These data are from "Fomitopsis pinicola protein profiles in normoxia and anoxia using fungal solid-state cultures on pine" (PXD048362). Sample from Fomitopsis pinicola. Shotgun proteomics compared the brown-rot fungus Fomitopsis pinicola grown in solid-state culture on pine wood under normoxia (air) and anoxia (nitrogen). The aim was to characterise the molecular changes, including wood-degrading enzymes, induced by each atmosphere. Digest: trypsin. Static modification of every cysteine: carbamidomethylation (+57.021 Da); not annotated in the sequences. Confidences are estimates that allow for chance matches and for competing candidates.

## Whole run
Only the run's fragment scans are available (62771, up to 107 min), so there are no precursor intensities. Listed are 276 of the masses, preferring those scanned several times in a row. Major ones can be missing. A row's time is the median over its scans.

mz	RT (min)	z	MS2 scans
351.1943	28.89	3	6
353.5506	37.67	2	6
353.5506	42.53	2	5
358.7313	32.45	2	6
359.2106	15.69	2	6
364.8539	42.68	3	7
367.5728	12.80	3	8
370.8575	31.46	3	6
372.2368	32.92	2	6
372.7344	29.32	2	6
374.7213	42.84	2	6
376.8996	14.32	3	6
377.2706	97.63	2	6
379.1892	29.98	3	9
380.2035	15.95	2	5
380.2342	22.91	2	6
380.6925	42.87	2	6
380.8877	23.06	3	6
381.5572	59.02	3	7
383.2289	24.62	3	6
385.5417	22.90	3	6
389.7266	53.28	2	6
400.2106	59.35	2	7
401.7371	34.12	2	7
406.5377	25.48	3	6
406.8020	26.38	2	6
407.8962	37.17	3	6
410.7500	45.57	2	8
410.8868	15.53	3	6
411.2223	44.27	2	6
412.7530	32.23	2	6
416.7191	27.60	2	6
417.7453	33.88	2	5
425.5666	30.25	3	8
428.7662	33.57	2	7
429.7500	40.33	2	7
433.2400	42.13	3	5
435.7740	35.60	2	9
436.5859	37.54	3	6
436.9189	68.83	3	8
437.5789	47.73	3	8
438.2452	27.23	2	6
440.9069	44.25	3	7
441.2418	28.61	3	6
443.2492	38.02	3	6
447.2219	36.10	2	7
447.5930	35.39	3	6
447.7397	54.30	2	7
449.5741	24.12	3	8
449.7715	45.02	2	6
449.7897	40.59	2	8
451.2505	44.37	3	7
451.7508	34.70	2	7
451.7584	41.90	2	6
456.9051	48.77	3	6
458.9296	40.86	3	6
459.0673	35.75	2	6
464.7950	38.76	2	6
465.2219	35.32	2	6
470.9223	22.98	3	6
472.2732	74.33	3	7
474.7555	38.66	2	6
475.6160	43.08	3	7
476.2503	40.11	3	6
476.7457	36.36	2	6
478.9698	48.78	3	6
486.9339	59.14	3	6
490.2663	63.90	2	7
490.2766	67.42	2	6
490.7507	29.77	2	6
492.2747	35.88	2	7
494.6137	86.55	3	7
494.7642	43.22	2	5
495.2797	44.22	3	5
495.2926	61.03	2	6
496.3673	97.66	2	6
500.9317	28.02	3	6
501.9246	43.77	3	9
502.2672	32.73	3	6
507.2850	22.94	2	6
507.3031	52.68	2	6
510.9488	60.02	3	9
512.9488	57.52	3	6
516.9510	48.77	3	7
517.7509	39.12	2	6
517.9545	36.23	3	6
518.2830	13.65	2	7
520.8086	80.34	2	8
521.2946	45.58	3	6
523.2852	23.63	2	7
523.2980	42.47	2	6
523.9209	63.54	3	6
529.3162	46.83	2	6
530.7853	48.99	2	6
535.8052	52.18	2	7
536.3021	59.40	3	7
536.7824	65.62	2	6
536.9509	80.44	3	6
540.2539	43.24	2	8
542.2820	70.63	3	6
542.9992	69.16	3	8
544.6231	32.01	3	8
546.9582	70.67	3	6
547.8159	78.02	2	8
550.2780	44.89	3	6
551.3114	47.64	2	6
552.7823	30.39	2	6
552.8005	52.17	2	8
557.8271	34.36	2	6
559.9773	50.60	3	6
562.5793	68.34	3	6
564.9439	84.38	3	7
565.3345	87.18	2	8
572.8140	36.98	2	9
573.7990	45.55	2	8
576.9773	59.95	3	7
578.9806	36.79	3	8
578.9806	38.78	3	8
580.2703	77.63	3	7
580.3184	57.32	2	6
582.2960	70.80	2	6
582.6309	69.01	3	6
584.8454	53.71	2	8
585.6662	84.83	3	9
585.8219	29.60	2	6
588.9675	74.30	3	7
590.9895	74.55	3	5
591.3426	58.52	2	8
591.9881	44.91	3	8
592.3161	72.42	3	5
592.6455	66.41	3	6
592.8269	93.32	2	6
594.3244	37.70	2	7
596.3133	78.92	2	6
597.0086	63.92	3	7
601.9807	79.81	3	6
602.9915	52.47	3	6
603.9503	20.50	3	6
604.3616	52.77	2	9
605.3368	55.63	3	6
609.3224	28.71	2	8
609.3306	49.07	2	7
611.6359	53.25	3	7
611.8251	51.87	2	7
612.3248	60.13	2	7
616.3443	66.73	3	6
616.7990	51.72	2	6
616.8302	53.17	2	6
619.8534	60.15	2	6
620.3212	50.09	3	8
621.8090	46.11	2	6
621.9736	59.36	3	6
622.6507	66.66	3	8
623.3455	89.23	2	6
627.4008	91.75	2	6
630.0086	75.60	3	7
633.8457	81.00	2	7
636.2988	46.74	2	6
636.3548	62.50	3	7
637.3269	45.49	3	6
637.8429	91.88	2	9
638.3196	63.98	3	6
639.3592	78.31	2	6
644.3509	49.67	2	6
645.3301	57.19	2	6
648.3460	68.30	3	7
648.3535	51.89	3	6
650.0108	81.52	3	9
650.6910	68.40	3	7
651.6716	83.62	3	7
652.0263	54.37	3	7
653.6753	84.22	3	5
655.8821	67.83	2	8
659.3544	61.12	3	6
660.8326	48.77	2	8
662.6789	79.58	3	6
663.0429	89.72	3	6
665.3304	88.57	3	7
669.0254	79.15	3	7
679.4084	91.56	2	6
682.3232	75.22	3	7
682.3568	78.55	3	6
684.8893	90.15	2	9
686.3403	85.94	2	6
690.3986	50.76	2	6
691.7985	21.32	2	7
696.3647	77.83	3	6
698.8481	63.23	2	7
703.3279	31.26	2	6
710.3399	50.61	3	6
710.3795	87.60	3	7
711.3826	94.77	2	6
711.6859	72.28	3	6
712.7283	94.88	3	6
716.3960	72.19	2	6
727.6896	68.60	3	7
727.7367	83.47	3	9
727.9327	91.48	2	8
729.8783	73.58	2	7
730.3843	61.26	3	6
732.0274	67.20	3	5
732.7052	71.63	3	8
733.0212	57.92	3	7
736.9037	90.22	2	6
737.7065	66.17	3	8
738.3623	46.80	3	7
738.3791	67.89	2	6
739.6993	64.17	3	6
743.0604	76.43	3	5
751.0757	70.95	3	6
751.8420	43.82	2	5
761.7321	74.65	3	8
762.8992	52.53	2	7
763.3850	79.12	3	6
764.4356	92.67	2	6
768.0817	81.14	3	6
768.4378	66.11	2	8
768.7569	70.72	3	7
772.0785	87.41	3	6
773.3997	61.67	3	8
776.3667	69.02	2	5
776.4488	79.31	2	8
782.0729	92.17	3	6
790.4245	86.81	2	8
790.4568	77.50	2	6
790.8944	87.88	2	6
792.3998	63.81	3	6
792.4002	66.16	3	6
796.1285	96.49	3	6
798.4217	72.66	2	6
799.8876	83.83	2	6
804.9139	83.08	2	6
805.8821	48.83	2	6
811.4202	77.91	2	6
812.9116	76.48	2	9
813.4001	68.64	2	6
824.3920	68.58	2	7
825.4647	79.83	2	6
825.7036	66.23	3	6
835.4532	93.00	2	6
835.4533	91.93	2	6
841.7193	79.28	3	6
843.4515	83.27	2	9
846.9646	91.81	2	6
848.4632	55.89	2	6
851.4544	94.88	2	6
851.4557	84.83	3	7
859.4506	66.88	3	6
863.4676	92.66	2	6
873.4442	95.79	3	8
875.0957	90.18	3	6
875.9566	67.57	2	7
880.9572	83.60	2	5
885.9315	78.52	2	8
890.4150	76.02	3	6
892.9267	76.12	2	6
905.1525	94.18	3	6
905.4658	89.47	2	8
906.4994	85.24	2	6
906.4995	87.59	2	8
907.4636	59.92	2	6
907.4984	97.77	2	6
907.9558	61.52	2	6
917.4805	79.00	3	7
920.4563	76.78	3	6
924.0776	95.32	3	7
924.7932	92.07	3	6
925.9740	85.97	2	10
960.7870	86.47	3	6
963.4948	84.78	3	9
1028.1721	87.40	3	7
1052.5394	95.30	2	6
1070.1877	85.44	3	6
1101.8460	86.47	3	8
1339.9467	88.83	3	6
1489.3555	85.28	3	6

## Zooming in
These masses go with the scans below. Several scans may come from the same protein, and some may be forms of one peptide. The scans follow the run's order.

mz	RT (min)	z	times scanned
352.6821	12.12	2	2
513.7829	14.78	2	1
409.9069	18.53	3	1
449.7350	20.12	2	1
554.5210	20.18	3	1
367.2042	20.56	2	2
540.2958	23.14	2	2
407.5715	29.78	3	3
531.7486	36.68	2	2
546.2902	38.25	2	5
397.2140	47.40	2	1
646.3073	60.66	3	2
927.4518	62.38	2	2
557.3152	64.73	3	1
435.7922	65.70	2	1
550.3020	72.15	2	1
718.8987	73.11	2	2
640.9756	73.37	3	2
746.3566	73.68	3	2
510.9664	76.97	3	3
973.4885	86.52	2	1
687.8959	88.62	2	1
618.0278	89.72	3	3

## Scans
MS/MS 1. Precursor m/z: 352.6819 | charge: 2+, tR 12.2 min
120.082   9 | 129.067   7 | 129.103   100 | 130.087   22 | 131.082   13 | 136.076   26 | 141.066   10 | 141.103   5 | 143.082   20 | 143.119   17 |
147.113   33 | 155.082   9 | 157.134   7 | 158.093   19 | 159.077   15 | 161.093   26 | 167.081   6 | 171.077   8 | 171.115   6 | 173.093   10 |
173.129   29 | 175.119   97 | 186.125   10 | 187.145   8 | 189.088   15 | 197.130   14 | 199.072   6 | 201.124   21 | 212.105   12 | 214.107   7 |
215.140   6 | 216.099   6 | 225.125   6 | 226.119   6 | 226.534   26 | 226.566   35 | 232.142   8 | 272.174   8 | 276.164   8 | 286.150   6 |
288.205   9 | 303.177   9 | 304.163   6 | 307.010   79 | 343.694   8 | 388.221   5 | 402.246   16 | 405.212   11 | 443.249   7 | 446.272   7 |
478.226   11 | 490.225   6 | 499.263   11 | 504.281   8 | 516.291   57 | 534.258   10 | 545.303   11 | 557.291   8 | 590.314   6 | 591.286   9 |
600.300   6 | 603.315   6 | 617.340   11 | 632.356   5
Matches: none found

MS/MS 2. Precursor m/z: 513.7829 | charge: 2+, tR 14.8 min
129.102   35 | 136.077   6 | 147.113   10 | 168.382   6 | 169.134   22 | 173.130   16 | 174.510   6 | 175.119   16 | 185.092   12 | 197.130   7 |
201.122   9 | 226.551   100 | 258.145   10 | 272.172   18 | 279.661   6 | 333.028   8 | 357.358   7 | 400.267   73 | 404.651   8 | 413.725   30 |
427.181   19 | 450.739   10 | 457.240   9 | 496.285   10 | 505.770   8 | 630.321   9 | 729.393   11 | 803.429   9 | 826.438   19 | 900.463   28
Matches:
  ISPVDDPRK (prob. 0.99)
Assignments:
147.113: y1
400.267: y3
630.321: y5
729.393: y6
826.438: y7
413.725: y7++
457.240: y8++
201.122: b2
129.102: y1-H2O
173.130: a2
427.181: int. PVDD

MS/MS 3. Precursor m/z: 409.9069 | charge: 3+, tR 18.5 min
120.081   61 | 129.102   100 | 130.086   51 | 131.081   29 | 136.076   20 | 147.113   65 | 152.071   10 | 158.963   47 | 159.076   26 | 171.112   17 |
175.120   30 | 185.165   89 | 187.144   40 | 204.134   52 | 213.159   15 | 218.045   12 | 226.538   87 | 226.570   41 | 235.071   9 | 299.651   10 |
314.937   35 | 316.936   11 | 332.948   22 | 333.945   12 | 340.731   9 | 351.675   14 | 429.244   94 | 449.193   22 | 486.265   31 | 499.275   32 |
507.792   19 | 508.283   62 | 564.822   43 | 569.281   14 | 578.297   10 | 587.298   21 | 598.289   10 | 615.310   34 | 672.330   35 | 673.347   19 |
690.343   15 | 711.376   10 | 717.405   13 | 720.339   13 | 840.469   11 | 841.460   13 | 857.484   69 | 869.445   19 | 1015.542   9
Matches:
  VLGTPSREQIK (prob. 0.99)
Assignments:
147.113: y1
857.484: y7
429.244: y7++
1015.542: y9
508.283: y9++
564.822: y10++
213.159: b2
840.469: b8
129.102: y1-H2O
130.086: y1-NH3
499.275: y9-H2O++
185.165: a2
711.376: int. PSREQI

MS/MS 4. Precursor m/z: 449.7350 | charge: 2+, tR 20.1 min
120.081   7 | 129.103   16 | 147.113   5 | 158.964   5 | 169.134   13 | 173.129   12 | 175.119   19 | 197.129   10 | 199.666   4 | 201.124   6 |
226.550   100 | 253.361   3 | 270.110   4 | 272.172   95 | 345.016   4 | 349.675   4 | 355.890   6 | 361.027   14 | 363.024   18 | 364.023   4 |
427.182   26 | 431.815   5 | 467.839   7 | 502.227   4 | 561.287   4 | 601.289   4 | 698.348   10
Compared with scan 2, the neutral mass is about 128.10 Da lighter. Recurring here: scan 2's b2. Shifted by that mass, divided by the ion's charge: scan 2's y3 to 272.172 (y2 here), y5 to 502.227 (y4 here), y6 to 601.289 (y5 here), y7 to 698.348 (y6 here), y7++ to 349.675 (y6++ here).
Matches:
  ISPVDDPR (prob. 0.99)
Assignments:
175.119: y1
272.172: y2
502.227: y4
601.289: y5
698.348: y6
349.675: y6++
201.124: b2
173.129: a2
427.182: int. PVDD

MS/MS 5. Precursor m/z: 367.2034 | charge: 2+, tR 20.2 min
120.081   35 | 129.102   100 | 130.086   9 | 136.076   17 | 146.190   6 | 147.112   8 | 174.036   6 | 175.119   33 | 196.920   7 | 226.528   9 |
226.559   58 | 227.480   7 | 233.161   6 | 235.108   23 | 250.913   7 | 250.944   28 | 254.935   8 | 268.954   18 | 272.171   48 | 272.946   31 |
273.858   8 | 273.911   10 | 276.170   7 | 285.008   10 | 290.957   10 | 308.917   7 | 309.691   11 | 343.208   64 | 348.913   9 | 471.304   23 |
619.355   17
Matches: unassigned

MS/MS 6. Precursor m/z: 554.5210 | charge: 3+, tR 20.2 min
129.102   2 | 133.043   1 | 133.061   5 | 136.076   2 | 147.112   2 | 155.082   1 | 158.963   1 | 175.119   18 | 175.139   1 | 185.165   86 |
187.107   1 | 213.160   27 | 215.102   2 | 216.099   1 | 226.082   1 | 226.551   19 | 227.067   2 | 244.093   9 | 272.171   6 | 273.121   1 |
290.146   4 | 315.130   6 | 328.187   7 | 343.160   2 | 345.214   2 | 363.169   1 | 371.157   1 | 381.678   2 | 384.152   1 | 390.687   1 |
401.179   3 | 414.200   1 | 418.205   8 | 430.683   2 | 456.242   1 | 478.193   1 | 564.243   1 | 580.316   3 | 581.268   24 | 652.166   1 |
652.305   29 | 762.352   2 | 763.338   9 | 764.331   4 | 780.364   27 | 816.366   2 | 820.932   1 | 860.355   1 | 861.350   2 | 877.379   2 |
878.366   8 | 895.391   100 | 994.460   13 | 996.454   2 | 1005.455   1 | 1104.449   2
Matches: unassigned
Several fragments fit a peptide of similar m/z: LVDQAYQDR (2+, m/z 554.28): y1 175.119, b2 213.160, y2 290.146, b3 328.187, y3 418.205, b4 456.242, y4 581.268, y5 652.305, y6 780.364, y7 895.391, y8 994.460

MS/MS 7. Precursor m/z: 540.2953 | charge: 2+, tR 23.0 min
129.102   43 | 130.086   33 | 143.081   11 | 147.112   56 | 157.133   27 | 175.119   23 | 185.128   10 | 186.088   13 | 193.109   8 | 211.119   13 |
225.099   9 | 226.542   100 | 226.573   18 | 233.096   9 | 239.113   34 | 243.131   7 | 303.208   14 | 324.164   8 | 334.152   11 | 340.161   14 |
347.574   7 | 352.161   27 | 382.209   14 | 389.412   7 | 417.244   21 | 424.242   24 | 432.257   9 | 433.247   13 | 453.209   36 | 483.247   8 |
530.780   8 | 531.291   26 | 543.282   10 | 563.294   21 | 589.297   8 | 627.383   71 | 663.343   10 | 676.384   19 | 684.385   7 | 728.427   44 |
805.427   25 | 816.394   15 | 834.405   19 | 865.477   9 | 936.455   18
Matches:
  [Acetyl]-ATHTPINGVK (prob. 0.99)
Assignments:
147.112: y1
417.244: y4
627.383: y6
728.427: y7
865.477: y8
433.247: y8++
352.161: b3
453.209: b4
663.343: b6
834.405: b8
129.102: y1-H2O
130.086: y1-NH3
424.242: y8-H2O++
334.152: b3-H2O
816.394: b8-H2O
324.164: a3
531.291: parent-H2O++
211.119: int. TH-CO
239.113: int. TH
340.161: int. THT
382.209: int. PING

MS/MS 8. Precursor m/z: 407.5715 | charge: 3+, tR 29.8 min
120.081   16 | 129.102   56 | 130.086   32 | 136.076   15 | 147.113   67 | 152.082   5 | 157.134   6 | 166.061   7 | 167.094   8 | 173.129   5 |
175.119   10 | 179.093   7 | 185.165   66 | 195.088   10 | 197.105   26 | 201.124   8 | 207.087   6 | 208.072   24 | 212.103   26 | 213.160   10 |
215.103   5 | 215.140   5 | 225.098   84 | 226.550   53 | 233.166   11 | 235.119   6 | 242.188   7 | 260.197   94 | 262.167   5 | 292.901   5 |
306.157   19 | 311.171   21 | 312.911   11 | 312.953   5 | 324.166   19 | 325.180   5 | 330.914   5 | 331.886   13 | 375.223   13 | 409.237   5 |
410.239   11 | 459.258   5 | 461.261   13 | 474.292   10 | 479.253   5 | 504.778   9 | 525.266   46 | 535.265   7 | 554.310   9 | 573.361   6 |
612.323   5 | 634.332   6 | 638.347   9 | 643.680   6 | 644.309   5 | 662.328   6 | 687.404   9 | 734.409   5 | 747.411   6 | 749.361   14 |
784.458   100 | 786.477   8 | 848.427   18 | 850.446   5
Matches:
  LVSHPNVVDLK (prob. 0.99)
Assignments:
147.113: y1
260.197: y2
375.223: y3
474.292: y4
573.361: y5
687.404: y6
784.458: y7
461.261: y8++
504.778: y9++
554.310: y10++
213.160: b2
747.411: b7
129.102: y1-H2O
130.086: y1-NH3
242.188: y2-H2O
185.165: a2
306.157: int. VSH-H2O
311.171: int. PNV
324.166: int. VSH
410.239: int. PNVV
525.266: int. PNVVD
638.347: int. PNVVDL

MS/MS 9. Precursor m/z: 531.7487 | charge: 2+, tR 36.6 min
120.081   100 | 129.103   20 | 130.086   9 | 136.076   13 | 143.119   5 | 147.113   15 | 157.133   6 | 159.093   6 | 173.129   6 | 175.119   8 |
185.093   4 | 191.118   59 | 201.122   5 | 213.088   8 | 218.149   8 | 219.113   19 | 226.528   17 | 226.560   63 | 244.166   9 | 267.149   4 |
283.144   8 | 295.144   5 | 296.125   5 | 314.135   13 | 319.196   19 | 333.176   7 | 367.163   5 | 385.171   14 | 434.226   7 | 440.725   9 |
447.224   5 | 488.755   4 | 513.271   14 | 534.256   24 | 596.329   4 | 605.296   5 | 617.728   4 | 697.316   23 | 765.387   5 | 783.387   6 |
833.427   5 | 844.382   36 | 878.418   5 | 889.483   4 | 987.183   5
Matches:
  AFFYSNGEK (prob. 0.99)
Assignments:
147.113: y1
333.176: y3
447.224: y4
534.256: y5
697.316: y6
844.382: y7
219.113: b2
129.103: y1-H2O
130.086: y1-NH3
191.118: a2
267.149: int. FF-CO
295.144: int. FF
120.081: Imm-F
136.076: Imm-Y

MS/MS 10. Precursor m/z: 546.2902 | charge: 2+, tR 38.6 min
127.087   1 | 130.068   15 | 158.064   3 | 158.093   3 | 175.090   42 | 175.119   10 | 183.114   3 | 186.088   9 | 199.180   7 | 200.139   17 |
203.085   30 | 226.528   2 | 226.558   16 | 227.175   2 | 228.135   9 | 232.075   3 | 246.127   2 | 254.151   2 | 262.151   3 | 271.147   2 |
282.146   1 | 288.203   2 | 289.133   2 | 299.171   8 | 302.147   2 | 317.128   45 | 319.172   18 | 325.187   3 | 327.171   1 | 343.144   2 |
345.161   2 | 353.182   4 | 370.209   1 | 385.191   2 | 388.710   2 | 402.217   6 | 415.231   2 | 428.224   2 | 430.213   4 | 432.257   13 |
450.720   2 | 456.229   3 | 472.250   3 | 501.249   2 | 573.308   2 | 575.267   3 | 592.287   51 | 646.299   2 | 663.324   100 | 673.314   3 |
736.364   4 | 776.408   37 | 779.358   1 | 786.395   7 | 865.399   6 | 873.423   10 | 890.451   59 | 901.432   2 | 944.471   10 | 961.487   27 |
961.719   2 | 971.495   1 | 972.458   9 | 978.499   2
Matches:
  LLEYTPEAR (prob. 0.90)
Assignments:
175.119: y1
472.250: y4
736.364: y6
865.399: y7
978.499: y8
227.175: b2
158.093: y1-NH3
199.180: a2
Probable second peptide in the scan: MANLACIGSR (2+, m/z 546.77): b2 203.085, y2 262.151, b3 317.128, y3 319.172, b4 430.213, y4 432.257, b5 501.249, y5 592.287, y6 663.324, y7 776.408, y8 890.451, y9 961.487

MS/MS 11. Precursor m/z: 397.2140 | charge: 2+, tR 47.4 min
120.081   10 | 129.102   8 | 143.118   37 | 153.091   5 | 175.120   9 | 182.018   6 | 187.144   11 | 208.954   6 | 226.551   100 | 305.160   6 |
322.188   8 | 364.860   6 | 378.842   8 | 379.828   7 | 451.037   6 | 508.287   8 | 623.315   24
Matches:
  GLDSVFR (prob. 0.85)
Assignments:
175.120: y1
322.188: y2
508.287: y4
623.315: y5
305.160: y2-NH3
143.118: a2
120.081: Imm-F

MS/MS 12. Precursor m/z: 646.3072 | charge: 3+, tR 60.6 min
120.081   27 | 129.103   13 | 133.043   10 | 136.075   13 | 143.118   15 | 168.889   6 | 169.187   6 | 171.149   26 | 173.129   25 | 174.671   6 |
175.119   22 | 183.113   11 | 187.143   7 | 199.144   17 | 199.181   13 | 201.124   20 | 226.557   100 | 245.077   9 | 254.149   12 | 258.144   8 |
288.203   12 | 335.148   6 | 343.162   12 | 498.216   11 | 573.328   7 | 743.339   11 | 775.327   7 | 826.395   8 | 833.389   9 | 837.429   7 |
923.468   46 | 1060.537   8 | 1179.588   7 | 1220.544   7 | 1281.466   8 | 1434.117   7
Matches:
  LSAVQAM[Oxidation]CHPFFDELR (prob. 0.99)
Assignments:
175.119: y1
288.203: y2
826.395: y6
923.468: y7
1060.537: y8
1220.544: y9
833.389: y13++
201.124: b2
775.327: y12-NH3++
183.113: b2-H2O
254.149: b3-H2O
173.129: a2
258.144: int. SAV
120.081: Imm-F
133.043: Imm-C(cam)

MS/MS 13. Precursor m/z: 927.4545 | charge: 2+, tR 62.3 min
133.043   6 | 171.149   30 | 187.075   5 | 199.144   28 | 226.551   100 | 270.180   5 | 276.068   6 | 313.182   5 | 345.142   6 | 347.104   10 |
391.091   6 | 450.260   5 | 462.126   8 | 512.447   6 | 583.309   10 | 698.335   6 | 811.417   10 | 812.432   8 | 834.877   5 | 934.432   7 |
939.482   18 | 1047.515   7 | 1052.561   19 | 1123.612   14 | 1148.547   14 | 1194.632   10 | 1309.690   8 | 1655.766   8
Matches:
  VVADCDAALQLDSSYVK (prob. 0.99)
Assignments:
583.309: y5
698.335: y6
811.417: y7
939.482: y8
1052.561: y9
1123.612: y10
1194.632: y11
1655.766: y15
199.144: b2
270.180: b3
171.149: a2
347.104: int. ADC
391.091: int. DCD
462.126: int. ADCD
133.043: Imm-C(cam)

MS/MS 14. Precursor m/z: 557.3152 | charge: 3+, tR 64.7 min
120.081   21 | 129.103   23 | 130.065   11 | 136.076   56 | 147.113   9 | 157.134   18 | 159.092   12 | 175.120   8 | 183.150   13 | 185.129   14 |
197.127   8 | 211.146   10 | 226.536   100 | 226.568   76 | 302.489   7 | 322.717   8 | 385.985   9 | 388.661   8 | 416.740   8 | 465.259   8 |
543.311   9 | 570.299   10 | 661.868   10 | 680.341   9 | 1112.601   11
Matches:
  LAYPIYVGHLPVAEK (prob. 0.90)
Assignments:
147.113: y1
543.311: y5
1112.601: y10
661.868: y12++
185.129: b2
129.103: y1-H2O
130.065: y2-NH3++
416.740: y8-H2O++
157.134: a2
136.076: Imm-Y

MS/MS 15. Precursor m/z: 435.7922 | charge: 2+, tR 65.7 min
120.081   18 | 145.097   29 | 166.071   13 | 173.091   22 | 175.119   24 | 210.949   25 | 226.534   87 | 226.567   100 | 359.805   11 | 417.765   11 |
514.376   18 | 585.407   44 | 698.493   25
Matches:
  TAIALLLR (prob. 0.99)
Assignments:
175.119: y1
514.376: y4
585.407: y5
698.493: y6
173.091: b2
145.097: a2

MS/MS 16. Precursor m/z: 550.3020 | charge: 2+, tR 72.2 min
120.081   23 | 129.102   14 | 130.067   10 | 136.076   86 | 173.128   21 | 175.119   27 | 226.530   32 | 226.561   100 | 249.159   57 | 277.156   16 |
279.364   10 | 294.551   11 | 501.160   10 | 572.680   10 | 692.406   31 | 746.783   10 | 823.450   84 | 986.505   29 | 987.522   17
Matches:
  LYMYQLLR (prob. 0.99)
Assignments:
175.119: y1
692.406: y5
823.450: y6
986.505: y7
277.156: b2
249.159: a2
136.076: Imm-Y

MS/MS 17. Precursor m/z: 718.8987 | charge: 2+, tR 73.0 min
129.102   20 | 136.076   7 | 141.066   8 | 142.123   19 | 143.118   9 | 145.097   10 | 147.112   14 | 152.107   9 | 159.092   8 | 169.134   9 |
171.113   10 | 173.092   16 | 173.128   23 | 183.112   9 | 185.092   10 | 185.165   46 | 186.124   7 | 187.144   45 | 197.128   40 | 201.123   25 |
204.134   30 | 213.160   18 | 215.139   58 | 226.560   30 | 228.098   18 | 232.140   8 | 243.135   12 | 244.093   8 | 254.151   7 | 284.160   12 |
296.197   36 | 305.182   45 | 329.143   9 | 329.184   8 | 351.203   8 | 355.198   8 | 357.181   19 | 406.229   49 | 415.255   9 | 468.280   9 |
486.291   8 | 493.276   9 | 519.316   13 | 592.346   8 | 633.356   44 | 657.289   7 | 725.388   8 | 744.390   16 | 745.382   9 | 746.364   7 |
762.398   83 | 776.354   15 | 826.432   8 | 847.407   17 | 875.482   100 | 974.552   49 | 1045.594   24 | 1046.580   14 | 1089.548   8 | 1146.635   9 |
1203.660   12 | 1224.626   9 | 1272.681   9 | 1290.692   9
Matches:
  VIGNGSFGIVFQAK (prob. 0.90)
Assignments:
147.112: y1
493.276: y4
592.346: y5
1224.626: y12
213.160: b2
1290.692: b13
129.102: y1-H2O
201.123: y2-NH3
329.184: y3-NH3
1272.681: b13-H2O
185.165: a2
Probable second peptide in the scan: LTVTASSTTSGTAVIENLTTGK (3+, m/z 718.05): y2 204.134, b2 215.139, y3 305.182, y4 406.229, b4 415.255, b5 486.291, y5 519.316, y6 633.356, y7 762.398, y8 875.482, y9 974.552, y10 1045.594, y11 1146.635, y12 1203.660

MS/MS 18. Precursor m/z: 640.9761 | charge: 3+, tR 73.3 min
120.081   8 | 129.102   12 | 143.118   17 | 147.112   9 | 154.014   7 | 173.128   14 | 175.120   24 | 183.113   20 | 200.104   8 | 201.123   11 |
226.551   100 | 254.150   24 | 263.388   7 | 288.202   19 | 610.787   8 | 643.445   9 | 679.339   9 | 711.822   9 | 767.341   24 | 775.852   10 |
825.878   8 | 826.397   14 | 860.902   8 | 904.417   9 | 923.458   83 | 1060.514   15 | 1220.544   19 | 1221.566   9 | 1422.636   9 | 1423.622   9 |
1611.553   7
Compared with scan 12, the neutral mass is about 15.99 Da lighter. Recurring here: that scan's b2, y1, y2, y6, y7, y8 and y9.
Matches:
  LSAVQAMCHPFFDELR (prob. 0.99)
Assignments:
175.120: y1
288.202: y2
679.339: y5
826.397: y6
923.458: y7
1060.514: y8
1220.544: y9
610.787: y9++
1422.636: y11
711.822: y11++
775.852: y12++
860.902: y14++
904.417: y15++
201.123: b2
767.341: y12-NH3++
183.113: b2-H2O
254.150: b3-H2O
173.128: a2
200.104: int. QA
120.081: Imm-F

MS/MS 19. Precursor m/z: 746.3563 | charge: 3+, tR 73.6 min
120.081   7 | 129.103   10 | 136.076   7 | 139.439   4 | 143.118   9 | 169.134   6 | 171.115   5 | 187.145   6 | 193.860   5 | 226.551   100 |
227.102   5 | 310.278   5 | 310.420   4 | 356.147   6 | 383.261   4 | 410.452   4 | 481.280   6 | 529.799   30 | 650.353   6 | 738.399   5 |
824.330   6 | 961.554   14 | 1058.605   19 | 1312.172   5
Matches:
  ITCGDNYPEEPPTIQFISR (prob. 0.60)
Assignments:
961.554: y8
481.280: y8++
1058.605: y9
824.330: b7
187.145: a2
356.147: int. PEE
120.081: Imm-F
136.076: Imm-Y

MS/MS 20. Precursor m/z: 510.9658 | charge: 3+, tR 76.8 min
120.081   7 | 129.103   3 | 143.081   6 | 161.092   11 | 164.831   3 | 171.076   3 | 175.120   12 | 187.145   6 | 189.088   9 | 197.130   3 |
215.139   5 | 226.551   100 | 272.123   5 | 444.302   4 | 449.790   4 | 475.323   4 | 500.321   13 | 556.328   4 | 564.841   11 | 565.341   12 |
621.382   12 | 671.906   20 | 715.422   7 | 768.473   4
Matches:
  TSTLETILVEIRR (prob. 0.99)
Assignments:
175.120: y1
444.302: y3
449.790: y7++
500.321: y8++
564.841: y9++
621.382: y10++
671.906: y11++
715.422: y12++
189.088: b2
556.328: y4-NH3
768.473: y6-NH3
171.076: b2-H2O
272.123: b3-H2O
161.092: a2
187.145: int. TL-CO
197.130: int. TL-H2O
215.139: int. TL
565.341: y9++ iso1

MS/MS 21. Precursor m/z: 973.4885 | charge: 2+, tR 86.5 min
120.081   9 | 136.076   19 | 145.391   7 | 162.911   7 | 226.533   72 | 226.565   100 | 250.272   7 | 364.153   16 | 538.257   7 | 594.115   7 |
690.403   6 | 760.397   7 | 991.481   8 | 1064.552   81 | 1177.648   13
Matches:
  EAYLEYIPNYPIAAYR (prob. 0.90)
Assignments:
690.403: y6
1064.552: y9
1177.648: y10
364.153: b3
136.076: Imm-Y

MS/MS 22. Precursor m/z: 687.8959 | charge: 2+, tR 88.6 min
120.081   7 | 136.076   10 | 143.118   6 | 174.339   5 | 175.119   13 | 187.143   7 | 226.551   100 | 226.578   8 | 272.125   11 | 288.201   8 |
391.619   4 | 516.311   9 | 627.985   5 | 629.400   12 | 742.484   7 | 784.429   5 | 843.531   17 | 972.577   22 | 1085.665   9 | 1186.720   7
Matches:
  TSTLETILVEIR (prob. 0.99)
Assignments:
175.119: y1
288.201: y2
516.311: y4
629.400: y5
742.484: y6
843.531: y7
972.577: y8
1085.665: y9
1186.720: y10
272.125: b3-H2O

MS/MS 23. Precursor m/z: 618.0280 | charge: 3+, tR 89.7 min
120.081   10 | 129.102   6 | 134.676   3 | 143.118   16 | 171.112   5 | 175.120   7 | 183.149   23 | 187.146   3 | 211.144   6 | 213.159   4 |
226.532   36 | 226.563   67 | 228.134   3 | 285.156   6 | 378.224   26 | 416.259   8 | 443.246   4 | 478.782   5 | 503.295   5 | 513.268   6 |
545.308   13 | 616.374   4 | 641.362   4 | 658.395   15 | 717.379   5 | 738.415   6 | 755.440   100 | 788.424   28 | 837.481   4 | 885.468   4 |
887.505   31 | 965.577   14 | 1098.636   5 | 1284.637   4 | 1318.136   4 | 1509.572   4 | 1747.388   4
Matches:
  GINLDKFVPIPLEQLR (prob. 0.99)
Assignments:
175.120: y1
416.259: y3
545.308: y4
658.395: y5
755.440: y6
378.224: y6++
965.577: y8
171.112: b2
285.156: b3
513.268: b5
641.362: b6
788.424: b7
887.505: b8
738.415: y6-NH3
143.118: a2
183.149: int. PI-CO
211.144: int. PI
228.134: int. IN
120.081: Imm-F

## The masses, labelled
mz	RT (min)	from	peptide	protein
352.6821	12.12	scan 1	unassigned	-
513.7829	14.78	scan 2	ISPVDDPRK	Protein kinase domain-containing protein (S8E7C0)
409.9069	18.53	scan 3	VLGTPSREQIK	Protein kinase domain-containing protein (S8E7C0)
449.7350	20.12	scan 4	ISPVDDPR	Protein kinase domain-containing protein (S8E7C0)
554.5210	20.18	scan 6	unassigned	-
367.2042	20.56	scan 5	unassigned	-
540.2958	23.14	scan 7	[Acetyl]-ATHTPINGVK	Protein kinase domain-containing protein (S8E7C0)
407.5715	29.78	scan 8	LVSHPNVVDLK	Protein kinase domain-containing protein (S8E7C0)
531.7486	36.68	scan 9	AFFYSNGEK	Protein kinase domain-containing protein (S8E7C0)
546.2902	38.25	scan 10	LLEYTPEAR	Protein kinase domain-containing protein (S8E7C0)
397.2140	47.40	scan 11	GLDSVFR	Dbl domain-containing protein (S8E7U5)
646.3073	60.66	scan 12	LSAVQAM[Oxidation]CHPFFDELR	Protein kinase domain-containing protein (S8E7C0)
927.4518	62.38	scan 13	VVADCDAALQLDSSYVK	Uncharacterized protein (S8DTY1)
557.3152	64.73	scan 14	LAYPIYVGHLPVAEK	Dbl domain-containing protein (S8E7U5)
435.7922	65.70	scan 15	TAIALLLR	N-acetyltransferase domain-containing protein (S8FSQ3)
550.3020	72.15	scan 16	LYMYQLLR	Protein kinase domain-containing protein (S8E7C0)
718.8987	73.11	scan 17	VIGNGSFGIVFQAK	Protein kinase domain-containing protein (S8E7C0)
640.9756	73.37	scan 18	LSAVQAMCHPFFDELR	Protein kinase domain-containing protein (S8E7C0)
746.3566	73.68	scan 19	ITCGDNYPEEPPTIQFISR (uncertain)	UBC core domain-containing protein (S8E8P4), if the peptide is right
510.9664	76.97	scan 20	TSTLETILVEIRR	UBC core domain-containing protein (S8E8P4)
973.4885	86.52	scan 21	EAYLEYIPNYPIAAYR	Dbl domain-containing protein (S8E7U5)
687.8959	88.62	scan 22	TSTLETILVEIR	UBC core domain-containing protein (S8E8P4)
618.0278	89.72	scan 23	GINLDKFVPIPLEQLR	Protein kinase domain-containing protein (S8E7C0)

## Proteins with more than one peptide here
- Scans 2, 3, 4, 7, 8, 9, 10, 12, 16, 17, 18 and 23: 11 peptides of Protein kinase domain-containing protein (FOMPIDRAFT_1125104, S8E7C0, Fomitopsis schrenkii). These scans cover residues 2-20, 44-57, 89-108, 146-153, 258-268, 306-330 and 376-391 of its 395 residues.
- Scans 11, 14 and 21: 3 peptides of Dbl domain-containing protein (FOMPIDRAFT_148936, S8E7U5, Fomitopsis schrenkii). These scans cover residues 380-394, 605-620 and 1042-1048 of its 1323 residues.
- Scans 20 and 22: 2 peptides of UBC core domain-containing protein (FOMPIDRAFT_1145863, S8E8P4, Fomitopsis schrenkii). These scans cover residues 107-119 of its 138 residues. Scan 19 may belong here too.